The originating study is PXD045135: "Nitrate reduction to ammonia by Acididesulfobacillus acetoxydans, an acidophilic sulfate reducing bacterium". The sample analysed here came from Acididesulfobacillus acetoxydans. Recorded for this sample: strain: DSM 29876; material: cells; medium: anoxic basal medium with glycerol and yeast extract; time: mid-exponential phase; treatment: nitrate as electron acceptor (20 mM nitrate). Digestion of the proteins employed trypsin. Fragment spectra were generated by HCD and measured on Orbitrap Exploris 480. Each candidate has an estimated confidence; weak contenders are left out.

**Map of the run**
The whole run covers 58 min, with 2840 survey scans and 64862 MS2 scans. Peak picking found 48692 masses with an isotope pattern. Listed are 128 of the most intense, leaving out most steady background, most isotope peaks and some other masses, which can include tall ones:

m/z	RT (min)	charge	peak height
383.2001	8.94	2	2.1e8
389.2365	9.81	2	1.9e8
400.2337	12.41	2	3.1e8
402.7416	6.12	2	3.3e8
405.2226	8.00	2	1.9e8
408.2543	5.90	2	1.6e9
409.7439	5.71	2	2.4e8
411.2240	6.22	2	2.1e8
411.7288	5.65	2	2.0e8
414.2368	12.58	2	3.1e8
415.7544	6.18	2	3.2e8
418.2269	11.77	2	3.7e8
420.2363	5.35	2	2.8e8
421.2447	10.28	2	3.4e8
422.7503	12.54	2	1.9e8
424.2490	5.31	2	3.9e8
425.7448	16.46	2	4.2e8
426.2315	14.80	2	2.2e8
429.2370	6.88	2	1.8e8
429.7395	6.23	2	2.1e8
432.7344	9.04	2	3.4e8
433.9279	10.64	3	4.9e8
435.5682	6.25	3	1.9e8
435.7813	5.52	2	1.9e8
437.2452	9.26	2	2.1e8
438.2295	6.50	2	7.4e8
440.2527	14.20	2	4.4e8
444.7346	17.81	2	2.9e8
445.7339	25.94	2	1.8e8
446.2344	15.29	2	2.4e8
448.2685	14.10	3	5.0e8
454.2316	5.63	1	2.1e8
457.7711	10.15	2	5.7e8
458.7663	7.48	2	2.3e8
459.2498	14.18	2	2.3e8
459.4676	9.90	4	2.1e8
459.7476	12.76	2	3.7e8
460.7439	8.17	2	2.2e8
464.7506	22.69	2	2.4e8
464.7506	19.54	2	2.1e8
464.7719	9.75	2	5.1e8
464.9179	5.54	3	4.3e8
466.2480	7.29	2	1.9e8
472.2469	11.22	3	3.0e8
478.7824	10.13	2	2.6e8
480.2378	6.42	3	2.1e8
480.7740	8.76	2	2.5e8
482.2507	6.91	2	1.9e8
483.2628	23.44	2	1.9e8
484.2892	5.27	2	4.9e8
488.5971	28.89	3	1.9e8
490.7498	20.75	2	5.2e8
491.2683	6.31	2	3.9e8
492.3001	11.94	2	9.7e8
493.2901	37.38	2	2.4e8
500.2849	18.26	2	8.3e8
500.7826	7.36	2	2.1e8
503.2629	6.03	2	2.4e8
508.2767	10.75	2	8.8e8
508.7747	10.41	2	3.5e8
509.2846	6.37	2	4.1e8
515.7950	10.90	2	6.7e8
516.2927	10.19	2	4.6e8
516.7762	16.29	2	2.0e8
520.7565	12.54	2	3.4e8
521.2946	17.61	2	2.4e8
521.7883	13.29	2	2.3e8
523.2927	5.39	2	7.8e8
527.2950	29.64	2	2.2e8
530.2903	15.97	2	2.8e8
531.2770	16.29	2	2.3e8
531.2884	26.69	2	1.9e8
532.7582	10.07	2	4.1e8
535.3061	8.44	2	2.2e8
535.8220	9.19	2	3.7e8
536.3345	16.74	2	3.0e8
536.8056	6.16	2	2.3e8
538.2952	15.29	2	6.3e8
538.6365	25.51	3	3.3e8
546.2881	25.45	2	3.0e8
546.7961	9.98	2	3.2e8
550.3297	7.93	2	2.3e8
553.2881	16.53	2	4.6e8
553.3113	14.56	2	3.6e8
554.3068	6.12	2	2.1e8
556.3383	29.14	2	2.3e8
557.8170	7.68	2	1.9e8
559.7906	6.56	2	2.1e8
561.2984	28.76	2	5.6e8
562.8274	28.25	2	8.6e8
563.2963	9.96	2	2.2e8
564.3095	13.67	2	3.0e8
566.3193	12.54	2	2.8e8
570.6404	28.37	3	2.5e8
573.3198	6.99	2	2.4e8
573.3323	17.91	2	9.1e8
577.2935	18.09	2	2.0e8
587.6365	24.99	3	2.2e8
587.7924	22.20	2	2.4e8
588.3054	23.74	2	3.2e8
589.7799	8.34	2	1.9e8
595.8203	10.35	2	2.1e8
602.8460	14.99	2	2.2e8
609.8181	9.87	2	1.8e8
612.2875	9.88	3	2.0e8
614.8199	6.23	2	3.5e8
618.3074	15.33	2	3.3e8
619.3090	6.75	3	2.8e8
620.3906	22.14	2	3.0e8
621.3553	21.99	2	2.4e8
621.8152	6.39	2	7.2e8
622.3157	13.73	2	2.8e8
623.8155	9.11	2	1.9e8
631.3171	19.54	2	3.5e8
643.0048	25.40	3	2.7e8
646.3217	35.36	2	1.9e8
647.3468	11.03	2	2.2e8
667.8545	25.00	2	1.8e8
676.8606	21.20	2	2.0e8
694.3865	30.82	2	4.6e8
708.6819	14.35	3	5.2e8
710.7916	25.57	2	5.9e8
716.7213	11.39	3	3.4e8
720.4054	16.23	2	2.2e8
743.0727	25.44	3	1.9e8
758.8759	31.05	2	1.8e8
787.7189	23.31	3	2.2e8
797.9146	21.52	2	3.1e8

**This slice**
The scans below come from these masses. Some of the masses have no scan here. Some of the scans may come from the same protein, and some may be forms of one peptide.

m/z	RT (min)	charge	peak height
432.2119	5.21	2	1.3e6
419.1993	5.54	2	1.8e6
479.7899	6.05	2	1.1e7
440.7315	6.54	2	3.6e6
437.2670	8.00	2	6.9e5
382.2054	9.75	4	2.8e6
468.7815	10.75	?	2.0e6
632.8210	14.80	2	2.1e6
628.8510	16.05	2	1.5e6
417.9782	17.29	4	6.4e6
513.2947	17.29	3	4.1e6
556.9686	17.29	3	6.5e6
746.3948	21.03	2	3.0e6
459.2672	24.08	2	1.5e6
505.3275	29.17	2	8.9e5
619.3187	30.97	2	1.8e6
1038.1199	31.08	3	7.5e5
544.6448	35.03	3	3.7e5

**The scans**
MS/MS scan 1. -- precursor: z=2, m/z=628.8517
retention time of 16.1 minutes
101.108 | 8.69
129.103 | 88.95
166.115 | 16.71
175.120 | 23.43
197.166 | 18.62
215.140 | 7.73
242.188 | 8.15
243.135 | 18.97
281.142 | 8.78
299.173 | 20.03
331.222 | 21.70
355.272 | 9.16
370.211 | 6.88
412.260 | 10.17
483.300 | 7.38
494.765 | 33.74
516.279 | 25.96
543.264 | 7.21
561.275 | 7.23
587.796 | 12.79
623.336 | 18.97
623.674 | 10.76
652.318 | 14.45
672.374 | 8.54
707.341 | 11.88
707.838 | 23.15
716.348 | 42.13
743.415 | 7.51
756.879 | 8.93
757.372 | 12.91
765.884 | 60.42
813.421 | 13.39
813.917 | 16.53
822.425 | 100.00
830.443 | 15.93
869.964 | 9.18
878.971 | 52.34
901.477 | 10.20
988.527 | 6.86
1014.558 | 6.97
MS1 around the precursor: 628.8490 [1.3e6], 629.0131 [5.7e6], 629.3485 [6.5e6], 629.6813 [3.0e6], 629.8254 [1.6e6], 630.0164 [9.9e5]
Potential peptides:
- LELASAGVPQGSK | 99%
Identified fragments: 516.279 [y(5)], 672.374 [y(7) +GV], 743.415 [y(8) +A], 830.443 [y(9) +S], 901.477 [y(10) +A], 1014.558 [y(11) +L], 243.135 [b(2) +LE], 129.103 [y(1)-H2O], 299.173 [y(6)-H2O²⁺], 813.421 [y(9)-NH3], 215.140 [a(2)], 101.108 [imm(K)]

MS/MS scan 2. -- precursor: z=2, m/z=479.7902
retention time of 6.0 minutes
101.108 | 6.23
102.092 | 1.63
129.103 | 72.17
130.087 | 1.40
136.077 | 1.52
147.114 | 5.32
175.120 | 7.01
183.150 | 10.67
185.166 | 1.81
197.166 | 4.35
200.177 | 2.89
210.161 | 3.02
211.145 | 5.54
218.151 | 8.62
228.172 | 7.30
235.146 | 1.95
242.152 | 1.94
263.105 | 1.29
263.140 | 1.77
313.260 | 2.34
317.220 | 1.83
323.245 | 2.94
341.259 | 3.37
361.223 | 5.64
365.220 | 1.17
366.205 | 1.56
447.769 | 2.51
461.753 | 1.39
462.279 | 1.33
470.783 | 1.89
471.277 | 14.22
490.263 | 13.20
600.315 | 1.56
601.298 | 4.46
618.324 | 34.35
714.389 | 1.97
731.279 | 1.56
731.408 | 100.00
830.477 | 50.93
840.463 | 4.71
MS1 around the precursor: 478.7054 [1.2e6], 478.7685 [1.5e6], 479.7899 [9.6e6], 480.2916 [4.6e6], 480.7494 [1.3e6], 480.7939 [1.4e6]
Potential peptides:
- KVIQESVR | 99%
Identified fragments: 175.120 [y(1) +R], 361.223 [y(3) +SV], 490.263 [y(4) +E], 618.324 [y(5) +Q], 731.408 [y(6) +I], 366.205 [y(6)²⁺], 830.477 [y(7) +V], 228.172 [b(2) +KV], 341.259 [b(3) +I], 600.315 [y(5)-H2O], 601.298 [y(5)-NH3], 210.161 [b(2)-H2O], 211.145 [b(2)-NH3], 323.245 [b(3)-H2O], 101.108 [a(1)], 200.177 [a(2)], 313.260 [a(3)], 470.783 [prec-H2O²⁺], 471.277 [prec-NH3²⁺], 242.152 [int. IQ]

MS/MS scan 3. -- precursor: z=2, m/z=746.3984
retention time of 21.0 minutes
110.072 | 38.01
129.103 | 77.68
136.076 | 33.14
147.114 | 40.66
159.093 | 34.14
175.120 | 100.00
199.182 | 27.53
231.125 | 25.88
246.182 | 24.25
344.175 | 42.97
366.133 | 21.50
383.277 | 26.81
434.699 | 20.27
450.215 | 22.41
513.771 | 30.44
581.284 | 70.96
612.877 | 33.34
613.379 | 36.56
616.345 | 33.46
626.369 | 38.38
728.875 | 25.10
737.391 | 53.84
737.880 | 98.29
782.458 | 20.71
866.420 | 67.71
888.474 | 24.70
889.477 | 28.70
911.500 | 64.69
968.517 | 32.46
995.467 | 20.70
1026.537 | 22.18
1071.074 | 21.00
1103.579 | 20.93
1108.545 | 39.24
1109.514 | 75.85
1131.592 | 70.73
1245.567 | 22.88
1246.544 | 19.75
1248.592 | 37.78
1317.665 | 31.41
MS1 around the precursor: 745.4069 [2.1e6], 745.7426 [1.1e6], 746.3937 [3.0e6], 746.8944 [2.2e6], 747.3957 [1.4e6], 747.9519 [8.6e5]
Potential peptides:
- ILRNEGVEGYWR | 99%
Identified fragments: 175.120 [y(1) +R], 581.284 [y(4) +GYW], 866.420 [y(7) +GVE], 995.467 [y(8) +E], 1109.514 [y(9) +N], 383.277 [b(3) +ILR], 626.369 [b(5) +NE], 782.458 [b(7) +GV], 911.500 [b(8) +E], 968.517 [b(9) +G], 1131.592 [b(10) +Y], 1317.665 [b(11) +W], 344.175 [y(2)-NH3], 1248.592 [y(10)-NH3], 199.182 [a(2)], 737.391 [prec-H2O²⁺], 737.880 [prec-NH3²⁺], 136.076 [imm(Y)], 159.093 [imm(W)]

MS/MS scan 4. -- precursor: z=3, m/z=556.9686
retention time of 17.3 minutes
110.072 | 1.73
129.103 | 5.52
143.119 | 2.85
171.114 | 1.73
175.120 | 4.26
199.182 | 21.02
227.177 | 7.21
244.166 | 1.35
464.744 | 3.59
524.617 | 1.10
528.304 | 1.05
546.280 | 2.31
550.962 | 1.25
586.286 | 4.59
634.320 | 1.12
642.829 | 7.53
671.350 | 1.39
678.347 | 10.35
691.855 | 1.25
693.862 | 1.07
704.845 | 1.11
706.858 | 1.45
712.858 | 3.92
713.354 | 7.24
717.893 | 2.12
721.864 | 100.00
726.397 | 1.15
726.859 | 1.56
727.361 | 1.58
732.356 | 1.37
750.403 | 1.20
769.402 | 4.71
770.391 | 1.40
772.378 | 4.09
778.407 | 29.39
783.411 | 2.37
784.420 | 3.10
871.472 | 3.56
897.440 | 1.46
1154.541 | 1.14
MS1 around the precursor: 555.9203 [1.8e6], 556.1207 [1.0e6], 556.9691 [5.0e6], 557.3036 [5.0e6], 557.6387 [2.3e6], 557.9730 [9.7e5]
Potential peptides:
- ILSALNERPEFHSR | 99%
Identified fragments: 175.120 [y(1) +R], 546.280 [y(4) +FHS], 772.378 [y(6) +PE], 464.744 [y(7)²⁺ +R], 586.286 [y(9)²⁺ +NE], 642.829 [y(10)²⁺ +L], 678.347 [y(11)²⁺ +A], 721.864 [y(12)²⁺ +S], 778.407 [y(13)²⁺ +L], 227.177 [b(2) +IL], 1154.541 [y(9)-NH3], 634.320 [y(10)-NH3²⁺], 712.858 [y(12)-H2O²⁺], 713.354 [y(12)-NH3²⁺], 769.402 [y(13)-H2O²⁺], 199.182 [a(2)], 550.962 [prec-H2O³⁺], 110.072 [imm(H)]

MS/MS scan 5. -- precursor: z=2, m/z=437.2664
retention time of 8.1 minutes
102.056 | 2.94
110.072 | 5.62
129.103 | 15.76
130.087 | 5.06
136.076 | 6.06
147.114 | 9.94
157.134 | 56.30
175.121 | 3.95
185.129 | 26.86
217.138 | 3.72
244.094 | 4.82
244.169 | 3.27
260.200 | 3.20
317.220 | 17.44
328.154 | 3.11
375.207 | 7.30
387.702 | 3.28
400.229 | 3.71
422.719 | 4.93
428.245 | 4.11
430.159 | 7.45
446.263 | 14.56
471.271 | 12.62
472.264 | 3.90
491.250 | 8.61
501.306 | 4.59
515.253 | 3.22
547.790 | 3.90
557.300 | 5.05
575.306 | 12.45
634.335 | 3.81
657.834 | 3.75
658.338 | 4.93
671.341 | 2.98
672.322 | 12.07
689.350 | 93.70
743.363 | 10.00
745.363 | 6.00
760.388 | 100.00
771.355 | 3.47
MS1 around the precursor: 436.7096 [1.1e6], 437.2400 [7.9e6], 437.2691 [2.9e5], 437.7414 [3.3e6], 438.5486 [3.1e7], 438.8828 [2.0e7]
Potential peptides:
- KLWEGLK | 90%
Identified fragments: 147.114 [y(1) +K], 260.200 [y(2) +L], 317.220 [y(3) +G], 446.263 [y(4) +E], 129.103 [y(1)-H2O], 130.087 [y(1)-NH3], 102.056 [imm(E)]

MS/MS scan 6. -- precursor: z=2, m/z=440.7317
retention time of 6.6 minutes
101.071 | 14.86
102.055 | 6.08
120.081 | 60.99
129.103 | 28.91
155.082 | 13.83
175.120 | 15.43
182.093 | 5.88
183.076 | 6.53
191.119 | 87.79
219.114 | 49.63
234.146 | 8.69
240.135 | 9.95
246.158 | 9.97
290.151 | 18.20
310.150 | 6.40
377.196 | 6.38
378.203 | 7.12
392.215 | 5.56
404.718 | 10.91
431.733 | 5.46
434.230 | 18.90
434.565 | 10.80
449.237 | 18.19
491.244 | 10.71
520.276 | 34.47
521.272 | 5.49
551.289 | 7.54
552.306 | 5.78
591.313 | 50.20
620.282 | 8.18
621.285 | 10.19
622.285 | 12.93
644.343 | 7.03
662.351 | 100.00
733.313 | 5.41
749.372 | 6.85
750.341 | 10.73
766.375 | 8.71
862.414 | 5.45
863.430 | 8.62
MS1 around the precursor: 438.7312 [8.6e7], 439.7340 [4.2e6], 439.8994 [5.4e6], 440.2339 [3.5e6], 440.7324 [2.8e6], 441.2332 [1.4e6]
Potential peptides:
- AFAAAGGTSK | 99%
Identified fragments: 234.146 [y(2) +SK], 392.215 [y(4) +GT], 449.237 [y(5) +G], 520.276 [y(6) +A], 591.313 [y(7) +A], 662.351 [y(8) +A], 219.114 [b(2) +AF], 290.151 [b(3) +A], 129.103 [y(1)-H2O], 644.343 [y(8)-H2O], 191.119 [a(2)], 120.081 [imm(F)]

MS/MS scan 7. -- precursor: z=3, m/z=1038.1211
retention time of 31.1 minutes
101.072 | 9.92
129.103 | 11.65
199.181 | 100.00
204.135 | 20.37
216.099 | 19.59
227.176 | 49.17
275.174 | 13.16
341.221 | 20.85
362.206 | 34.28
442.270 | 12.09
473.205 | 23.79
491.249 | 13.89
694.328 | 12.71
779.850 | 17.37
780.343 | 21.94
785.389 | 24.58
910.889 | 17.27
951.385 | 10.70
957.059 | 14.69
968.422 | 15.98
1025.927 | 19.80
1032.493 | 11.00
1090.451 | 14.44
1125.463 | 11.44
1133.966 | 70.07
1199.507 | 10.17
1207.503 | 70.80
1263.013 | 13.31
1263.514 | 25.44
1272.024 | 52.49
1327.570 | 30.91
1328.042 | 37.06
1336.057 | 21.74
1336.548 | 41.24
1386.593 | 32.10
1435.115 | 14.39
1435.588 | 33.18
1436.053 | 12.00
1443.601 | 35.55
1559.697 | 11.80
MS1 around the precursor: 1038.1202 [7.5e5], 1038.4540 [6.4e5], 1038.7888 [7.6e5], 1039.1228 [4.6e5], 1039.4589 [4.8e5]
Potential peptides:
- IINTQEFSEDDFDGDDRNTDFFESAGK | 99%
Identified fragments: 204.135 [y(2) +GK], 275.174 [y(3) +A], 362.206 [y(4) +S], 491.249 [y(5) +E], 785.389 [y(7) +FF], 779.850 [y(14)²⁺], 910.889 [y(16)²⁺ +FD], 968.422 [y(17)²⁺ +D], 1025.927 [y(18)²⁺ +D], 1090.451 [y(19)²⁺ +E], 1133.966 [y(20)²⁺ +S], 1207.503 [y(21)²⁺ +F], 1272.024 [y(22)²⁺ +E], 1336.057 [y(23)²⁺ +Q], 1386.593 [y(24)²⁺ +T], 1443.601 [y(25)²⁺ +N], 227.176 [b(2) +II], 341.221 [b(3) +N], 442.270 [b(4) +T], 129.103 [y(1)-H2O], 1125.463 [y(20)-NH3²⁺], 1263.013 [y(22)-H2O²⁺], 1263.514 [y(22)-NH3²⁺], 199.181 [a(2)], 216.099 [int. NT], 473.205 [int. NTQE], 101.072 [imm(Q)], 1336.548 [y(23)²⁺ 13C]

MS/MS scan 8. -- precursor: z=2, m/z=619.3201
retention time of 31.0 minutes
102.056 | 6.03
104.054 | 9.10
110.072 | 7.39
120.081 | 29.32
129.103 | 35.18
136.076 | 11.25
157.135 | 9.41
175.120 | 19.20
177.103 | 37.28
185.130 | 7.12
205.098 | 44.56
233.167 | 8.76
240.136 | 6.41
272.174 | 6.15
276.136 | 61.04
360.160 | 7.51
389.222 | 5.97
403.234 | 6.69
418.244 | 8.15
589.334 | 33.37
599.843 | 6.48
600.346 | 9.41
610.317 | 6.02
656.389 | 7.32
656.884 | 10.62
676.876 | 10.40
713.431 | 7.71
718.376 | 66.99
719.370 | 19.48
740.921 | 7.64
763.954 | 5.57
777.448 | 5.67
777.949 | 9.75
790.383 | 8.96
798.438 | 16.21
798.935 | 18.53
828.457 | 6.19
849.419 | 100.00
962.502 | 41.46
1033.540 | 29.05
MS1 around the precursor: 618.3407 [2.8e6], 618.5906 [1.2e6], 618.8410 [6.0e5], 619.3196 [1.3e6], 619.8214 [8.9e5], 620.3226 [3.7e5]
Potential peptides:
- GFALMESVVER | 99%
Identified fragments: 175.120 [y(1) +R], 403.234 [y(3) +VE], 589.334 [y(5) +SV], 718.376 [y(6) +E], 849.419 [y(7) +M], 962.502 [y(8) +L], 1033.540 [y(9) +A], 205.098 [b(2) +GF], 276.136 [b(3) +A], 389.222 [b(4) +L], 177.103 [a(2)], 610.317 [prec-H2O²⁺], 157.135 [int. AL-CO], 185.130 [int. AL], 102.056 [imm(E)], 104.054 [imm(M)], 120.081 [imm(F)]

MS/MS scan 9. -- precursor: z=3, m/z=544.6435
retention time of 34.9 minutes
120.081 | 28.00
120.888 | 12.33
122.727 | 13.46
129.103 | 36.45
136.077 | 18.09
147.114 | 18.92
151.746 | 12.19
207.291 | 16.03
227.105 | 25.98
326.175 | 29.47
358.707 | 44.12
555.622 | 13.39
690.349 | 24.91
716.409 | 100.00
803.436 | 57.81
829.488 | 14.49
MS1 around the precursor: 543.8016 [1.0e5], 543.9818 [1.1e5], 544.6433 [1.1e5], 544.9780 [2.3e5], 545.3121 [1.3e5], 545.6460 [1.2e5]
Potential peptides:
- LKGEDFLIPEVMLK | 90%
Identified fragments: 147.114 [y(1) +K], 716.409 [y(6)], 358.707 [y(6)²⁺], 829.488 [y(7) +I], 690.349 [b(6)], 803.436 [b(7) +L], 129.103 [y(1)-H2O], 227.105 [int. PE], 326.175 [int. PEV], 120.081 [imm(F)]

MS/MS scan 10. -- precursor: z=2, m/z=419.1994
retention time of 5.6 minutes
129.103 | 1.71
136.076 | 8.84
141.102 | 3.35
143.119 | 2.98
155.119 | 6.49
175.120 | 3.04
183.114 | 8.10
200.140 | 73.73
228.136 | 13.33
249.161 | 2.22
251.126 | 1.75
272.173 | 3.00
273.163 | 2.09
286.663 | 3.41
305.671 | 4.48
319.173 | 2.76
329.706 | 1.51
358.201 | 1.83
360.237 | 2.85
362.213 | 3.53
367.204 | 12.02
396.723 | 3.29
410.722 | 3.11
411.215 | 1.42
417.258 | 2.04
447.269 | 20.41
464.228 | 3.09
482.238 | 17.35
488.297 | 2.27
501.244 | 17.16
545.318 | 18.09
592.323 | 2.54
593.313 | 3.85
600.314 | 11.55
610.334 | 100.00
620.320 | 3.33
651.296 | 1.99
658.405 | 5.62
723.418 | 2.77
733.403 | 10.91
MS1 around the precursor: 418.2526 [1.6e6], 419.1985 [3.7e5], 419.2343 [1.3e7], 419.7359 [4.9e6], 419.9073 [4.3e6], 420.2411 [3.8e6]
Potential peptides:
- GEAAGGGYR | 60%
Identified fragments: 175.120 [y(1) +R], 136.076 [imm(Y)]

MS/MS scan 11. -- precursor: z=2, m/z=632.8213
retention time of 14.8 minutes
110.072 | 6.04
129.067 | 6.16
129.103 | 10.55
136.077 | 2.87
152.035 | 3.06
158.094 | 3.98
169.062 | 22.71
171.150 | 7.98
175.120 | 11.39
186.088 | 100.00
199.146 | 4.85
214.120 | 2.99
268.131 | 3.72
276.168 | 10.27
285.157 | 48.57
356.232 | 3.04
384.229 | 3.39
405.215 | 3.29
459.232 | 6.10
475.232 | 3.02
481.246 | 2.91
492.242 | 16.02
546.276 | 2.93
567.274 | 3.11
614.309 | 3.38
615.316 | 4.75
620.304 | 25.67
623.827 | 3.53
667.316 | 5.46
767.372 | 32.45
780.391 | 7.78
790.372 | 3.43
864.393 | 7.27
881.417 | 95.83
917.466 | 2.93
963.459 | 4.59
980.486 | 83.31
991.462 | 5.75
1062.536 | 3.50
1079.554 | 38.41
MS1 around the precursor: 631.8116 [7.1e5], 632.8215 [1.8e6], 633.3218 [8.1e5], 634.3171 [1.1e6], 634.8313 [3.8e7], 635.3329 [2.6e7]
Potential peptides:
- GQVVNFQSETR | 99%
Identified fragments: 175.120 [y(1) +R], 276.168 [y(2) +T], 405.215 [y(3) +E], 492.242 [y(4) +S], 620.304 [y(5) +Q], 767.372 [y(6) +F], 881.417 [y(7) +N], 980.486 [y(8) +V], 1079.554 [y(9) +V], 186.088 [b(2) +GQ], 285.157 [b(3) +V], 384.229 [b(4) +V], 864.393 [y(7)-NH3], 963.459 [y(8)-NH3], 1062.536 [y(9)-NH3], 169.062 [b(2)-NH3], 268.131 [b(3)-NH3], 481.246 [b(5)-NH3], 158.094 [a(2)], 356.232 [a(4)], 171.150 [int. VV-CO], 199.146 [int. VV], 214.120 [int. VN]

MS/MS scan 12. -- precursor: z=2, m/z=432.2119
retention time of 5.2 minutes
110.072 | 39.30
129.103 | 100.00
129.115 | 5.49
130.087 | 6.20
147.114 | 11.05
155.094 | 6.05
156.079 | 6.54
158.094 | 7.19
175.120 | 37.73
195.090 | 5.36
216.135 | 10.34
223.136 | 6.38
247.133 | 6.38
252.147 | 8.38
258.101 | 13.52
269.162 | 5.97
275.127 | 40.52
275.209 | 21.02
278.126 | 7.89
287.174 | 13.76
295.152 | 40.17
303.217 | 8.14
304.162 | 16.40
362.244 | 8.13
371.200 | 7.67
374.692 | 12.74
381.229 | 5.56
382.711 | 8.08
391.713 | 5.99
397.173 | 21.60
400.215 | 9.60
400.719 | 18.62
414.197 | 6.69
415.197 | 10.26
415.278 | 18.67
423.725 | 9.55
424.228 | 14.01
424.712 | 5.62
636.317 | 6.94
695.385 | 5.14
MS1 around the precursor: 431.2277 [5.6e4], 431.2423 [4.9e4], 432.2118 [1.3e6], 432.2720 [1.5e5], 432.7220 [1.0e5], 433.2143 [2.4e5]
Potential peptides: unidentified

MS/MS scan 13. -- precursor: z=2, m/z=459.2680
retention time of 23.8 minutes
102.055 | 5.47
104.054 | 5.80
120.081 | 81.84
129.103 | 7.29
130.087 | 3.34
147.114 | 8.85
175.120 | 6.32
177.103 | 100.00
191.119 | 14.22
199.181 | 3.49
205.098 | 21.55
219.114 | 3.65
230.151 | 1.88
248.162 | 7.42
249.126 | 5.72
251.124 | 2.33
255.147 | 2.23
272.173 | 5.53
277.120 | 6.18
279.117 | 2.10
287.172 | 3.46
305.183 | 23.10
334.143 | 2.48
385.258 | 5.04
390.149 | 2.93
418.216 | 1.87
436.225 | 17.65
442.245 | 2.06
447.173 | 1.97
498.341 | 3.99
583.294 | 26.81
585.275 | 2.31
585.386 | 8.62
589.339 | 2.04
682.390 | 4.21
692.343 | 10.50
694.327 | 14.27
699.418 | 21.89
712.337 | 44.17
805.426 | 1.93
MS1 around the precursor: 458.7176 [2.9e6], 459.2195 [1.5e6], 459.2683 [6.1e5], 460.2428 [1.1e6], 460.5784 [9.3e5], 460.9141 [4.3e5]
Potential peptides:
- AFNSLLPR | 99%
Identified fragments: 175.120 [y(1) +R], 272.173 [y(2) +P], 385.258 [y(3) +L], 498.341 [y(4) +L], 699.418 [y(6) +NS], 219.114 [b(2) +AF], 255.147 [y(2)-NH3], 682.390 [y(6)-NH3], 191.119 [a(2)], 120.081 [imm(F)]
Probably co-isolated: GFEFMGTK, 2+, precursor 458.72. Ions: 147.114 [y(1)], 205.098 [b(2)], 248.162 [y(2)], 305.183 [y(3)], 334.143 [b(3)], 436.225 [y(4)], 583.294 [y(5)], 712.337 [y(6)]

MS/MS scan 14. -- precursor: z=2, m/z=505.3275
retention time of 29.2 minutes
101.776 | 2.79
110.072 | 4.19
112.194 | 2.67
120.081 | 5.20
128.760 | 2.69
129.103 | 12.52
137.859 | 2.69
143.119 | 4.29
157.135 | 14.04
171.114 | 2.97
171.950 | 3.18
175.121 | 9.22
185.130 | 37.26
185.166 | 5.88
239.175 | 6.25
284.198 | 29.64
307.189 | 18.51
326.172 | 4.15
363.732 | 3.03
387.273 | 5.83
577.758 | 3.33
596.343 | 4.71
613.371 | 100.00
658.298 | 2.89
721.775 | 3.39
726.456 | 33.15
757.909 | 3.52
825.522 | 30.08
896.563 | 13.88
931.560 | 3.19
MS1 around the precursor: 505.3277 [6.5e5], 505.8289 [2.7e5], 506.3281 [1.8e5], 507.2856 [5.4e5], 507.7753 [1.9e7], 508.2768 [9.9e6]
Potential peptides:
- LAVLPEVLR | 99%
Identified fragments: 175.121 [y(1) +R], 387.273 [y(3) +VL], 613.371 [y(5) +PE], 307.189 [y(5)²⁺], 726.456 [y(6) +L], 363.732 [y(6)²⁺], 825.522 [y(7) +V], 896.563 [y(8) +A], 185.130 [b(2) +LA], 284.198 [b(3) +V], 596.343 [y(5)-NH3], 157.135 [a(2)], 143.119 [int. AV-CO], 171.114 [int. AV], 326.172 [int. PEV]

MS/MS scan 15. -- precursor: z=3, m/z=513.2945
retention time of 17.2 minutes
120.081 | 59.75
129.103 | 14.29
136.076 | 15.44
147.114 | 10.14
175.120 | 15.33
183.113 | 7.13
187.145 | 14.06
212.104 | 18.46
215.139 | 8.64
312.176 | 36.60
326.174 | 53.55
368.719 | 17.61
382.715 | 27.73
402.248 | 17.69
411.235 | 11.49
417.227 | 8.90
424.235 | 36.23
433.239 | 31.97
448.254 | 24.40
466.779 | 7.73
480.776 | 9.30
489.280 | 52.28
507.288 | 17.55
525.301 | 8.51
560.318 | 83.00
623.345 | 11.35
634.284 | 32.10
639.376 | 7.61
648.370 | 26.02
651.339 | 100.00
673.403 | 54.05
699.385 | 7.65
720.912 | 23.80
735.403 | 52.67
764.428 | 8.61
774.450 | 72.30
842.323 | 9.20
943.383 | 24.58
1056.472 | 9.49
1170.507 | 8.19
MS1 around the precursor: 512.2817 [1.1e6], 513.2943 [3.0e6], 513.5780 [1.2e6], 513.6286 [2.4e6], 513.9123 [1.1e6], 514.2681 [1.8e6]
Potential peptides:
- PYRPHITLASGGIR | 99%
Identified fragments: 175.120 [y(1) +R], 402.248 [y(4) +GGI], 489.280 [y(5) +S], 560.318 [y(6) +A], 673.403 [y(7) +L], 774.450 [y(8) +T], 639.376 [y(12)²⁺], 720.912 [y(13)²⁺ +Y], 417.227 [b(3) +PYR], 651.339 [b(5) +PH], 326.174 [b(5)²⁺], 764.428 [b(6) +I], 382.715 [b(6)²⁺], 433.239 [b(7)²⁺ +T], 525.301 [b(9)²⁺ +LA], 424.235 [b(7)-H2O²⁺], 480.776 [b(8)-H2O²⁺], 623.345 [a(5)], 507.288 [prec-H2O³⁺], 187.145 [int. IT-CO], 215.139 [int. IT], 136.076 [imm(Y)]

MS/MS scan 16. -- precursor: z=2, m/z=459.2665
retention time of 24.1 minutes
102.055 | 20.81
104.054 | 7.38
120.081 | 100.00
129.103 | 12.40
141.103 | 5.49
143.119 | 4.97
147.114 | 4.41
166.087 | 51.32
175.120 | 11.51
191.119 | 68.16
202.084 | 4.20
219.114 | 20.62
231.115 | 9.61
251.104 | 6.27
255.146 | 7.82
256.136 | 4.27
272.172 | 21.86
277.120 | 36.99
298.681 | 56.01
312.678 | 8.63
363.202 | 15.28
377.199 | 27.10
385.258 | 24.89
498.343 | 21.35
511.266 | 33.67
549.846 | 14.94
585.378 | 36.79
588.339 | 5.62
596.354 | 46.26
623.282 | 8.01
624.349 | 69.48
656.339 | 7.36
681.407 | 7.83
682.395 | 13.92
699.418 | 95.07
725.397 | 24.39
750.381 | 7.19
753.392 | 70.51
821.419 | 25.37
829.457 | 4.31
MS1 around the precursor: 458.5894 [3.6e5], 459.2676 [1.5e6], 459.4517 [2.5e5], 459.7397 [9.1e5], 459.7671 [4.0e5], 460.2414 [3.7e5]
The same precursor as scan 13 and at about the same time. Recurring here: scan 13's b(2), y(1), y(2), y(3), y(4) and y(6).
Potential peptides:
- AFNSLLPR | 99%
Identified fragments: 175.120 [y(1) +R], 272.172 [y(2) +P], 385.258 [y(3) +L], 498.343 [y(4) +L], 585.378 [y(5) +S], 699.418 [y(6) +N], 219.114 [b(2) +AF], 255.146 [y(2)-NH3], 681.407 [y(6)-H2O], 682.395 [y(6)-NH3], 829.457 [y(7)-NH3], 725.397 [b(7)-H2O], 191.119 [a(2)], 202.084 [int. NS], 120.081 [imm(F)]

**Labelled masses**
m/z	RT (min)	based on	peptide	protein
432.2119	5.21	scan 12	unlabelled	-
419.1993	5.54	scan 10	GEAAGGGYR (uncertain)	UPF0701 protein YloC (A0A8S0Y4B4), if the peptide is right
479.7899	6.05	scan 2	KVIQESVR	UPF0701 protein YloC (A0A8S0Y4B4)
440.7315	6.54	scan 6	AFAAAGGTSK	truA
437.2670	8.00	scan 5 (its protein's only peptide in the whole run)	KLWEGLK	cysteine desulfurase (A0A8S0XX66) (rests on one peptide)
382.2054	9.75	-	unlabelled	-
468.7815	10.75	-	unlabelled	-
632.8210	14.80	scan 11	GQVVNFQSETR	truA
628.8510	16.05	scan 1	LELASAGVPQGSK	Flagellar M-ring protein (A0A8S0W5A5)
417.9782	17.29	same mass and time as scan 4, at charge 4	ILSALNERPEFHSR	truA
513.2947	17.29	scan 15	PYRPHITLASGGIR	RNA 2',3'-cyclic phosphodiesterase (A0A8S0X6E8)
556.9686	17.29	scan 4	ILSALNERPEFHSR	truA
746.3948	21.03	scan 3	ILRNEGVEGYWR	RNA 2',3'-cyclic phosphodiesterase (A0A8S0X6E8)
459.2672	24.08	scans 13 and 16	AFNSLLPR	truA
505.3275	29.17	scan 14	LAVLPEVLR	UPF0701 protein YloC (A0A8S0Y4B4)
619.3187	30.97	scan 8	GFALMESVVER	RNA 2',3'-cyclic phosphodiesterase (A0A8S0X6E8)
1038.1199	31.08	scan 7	IINTQEFSEDDFDGDDRNTDFFESAGK	Helicase domain/SNF2 protein (A0A8S0Y2I5)
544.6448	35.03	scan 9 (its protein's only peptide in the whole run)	LKGEDFLIPEVMLK	Aldolase-type TIM barrel (A0A8S0W8S0) (rests on one peptide)

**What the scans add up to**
- Scans 2 and 14: 2 peptides of UPF0701 protein YloC (DEACI_0135, A0A8S0Y4B4). These scans cover residues 51-58 and 110-118 of its 292 residues. Scan 10 may belong here too.
- Scans 3, 8 and 15: 3 peptides of RNA 2',3'-cyclic phosphodiesterase (DEACI_0345, A0A8S0X6E8). These scans cover residues 23-34, 121-134 and 153-163 of its 183 residues.
- Scans 4, 6, 11, 13 and 16: 4 peptides of tRNA pseudouridine synthase A (truA, A0A8S0VVW8). These scans cover residues 61-71, 80-87, 91-104 and 157-166 of its 268 residues.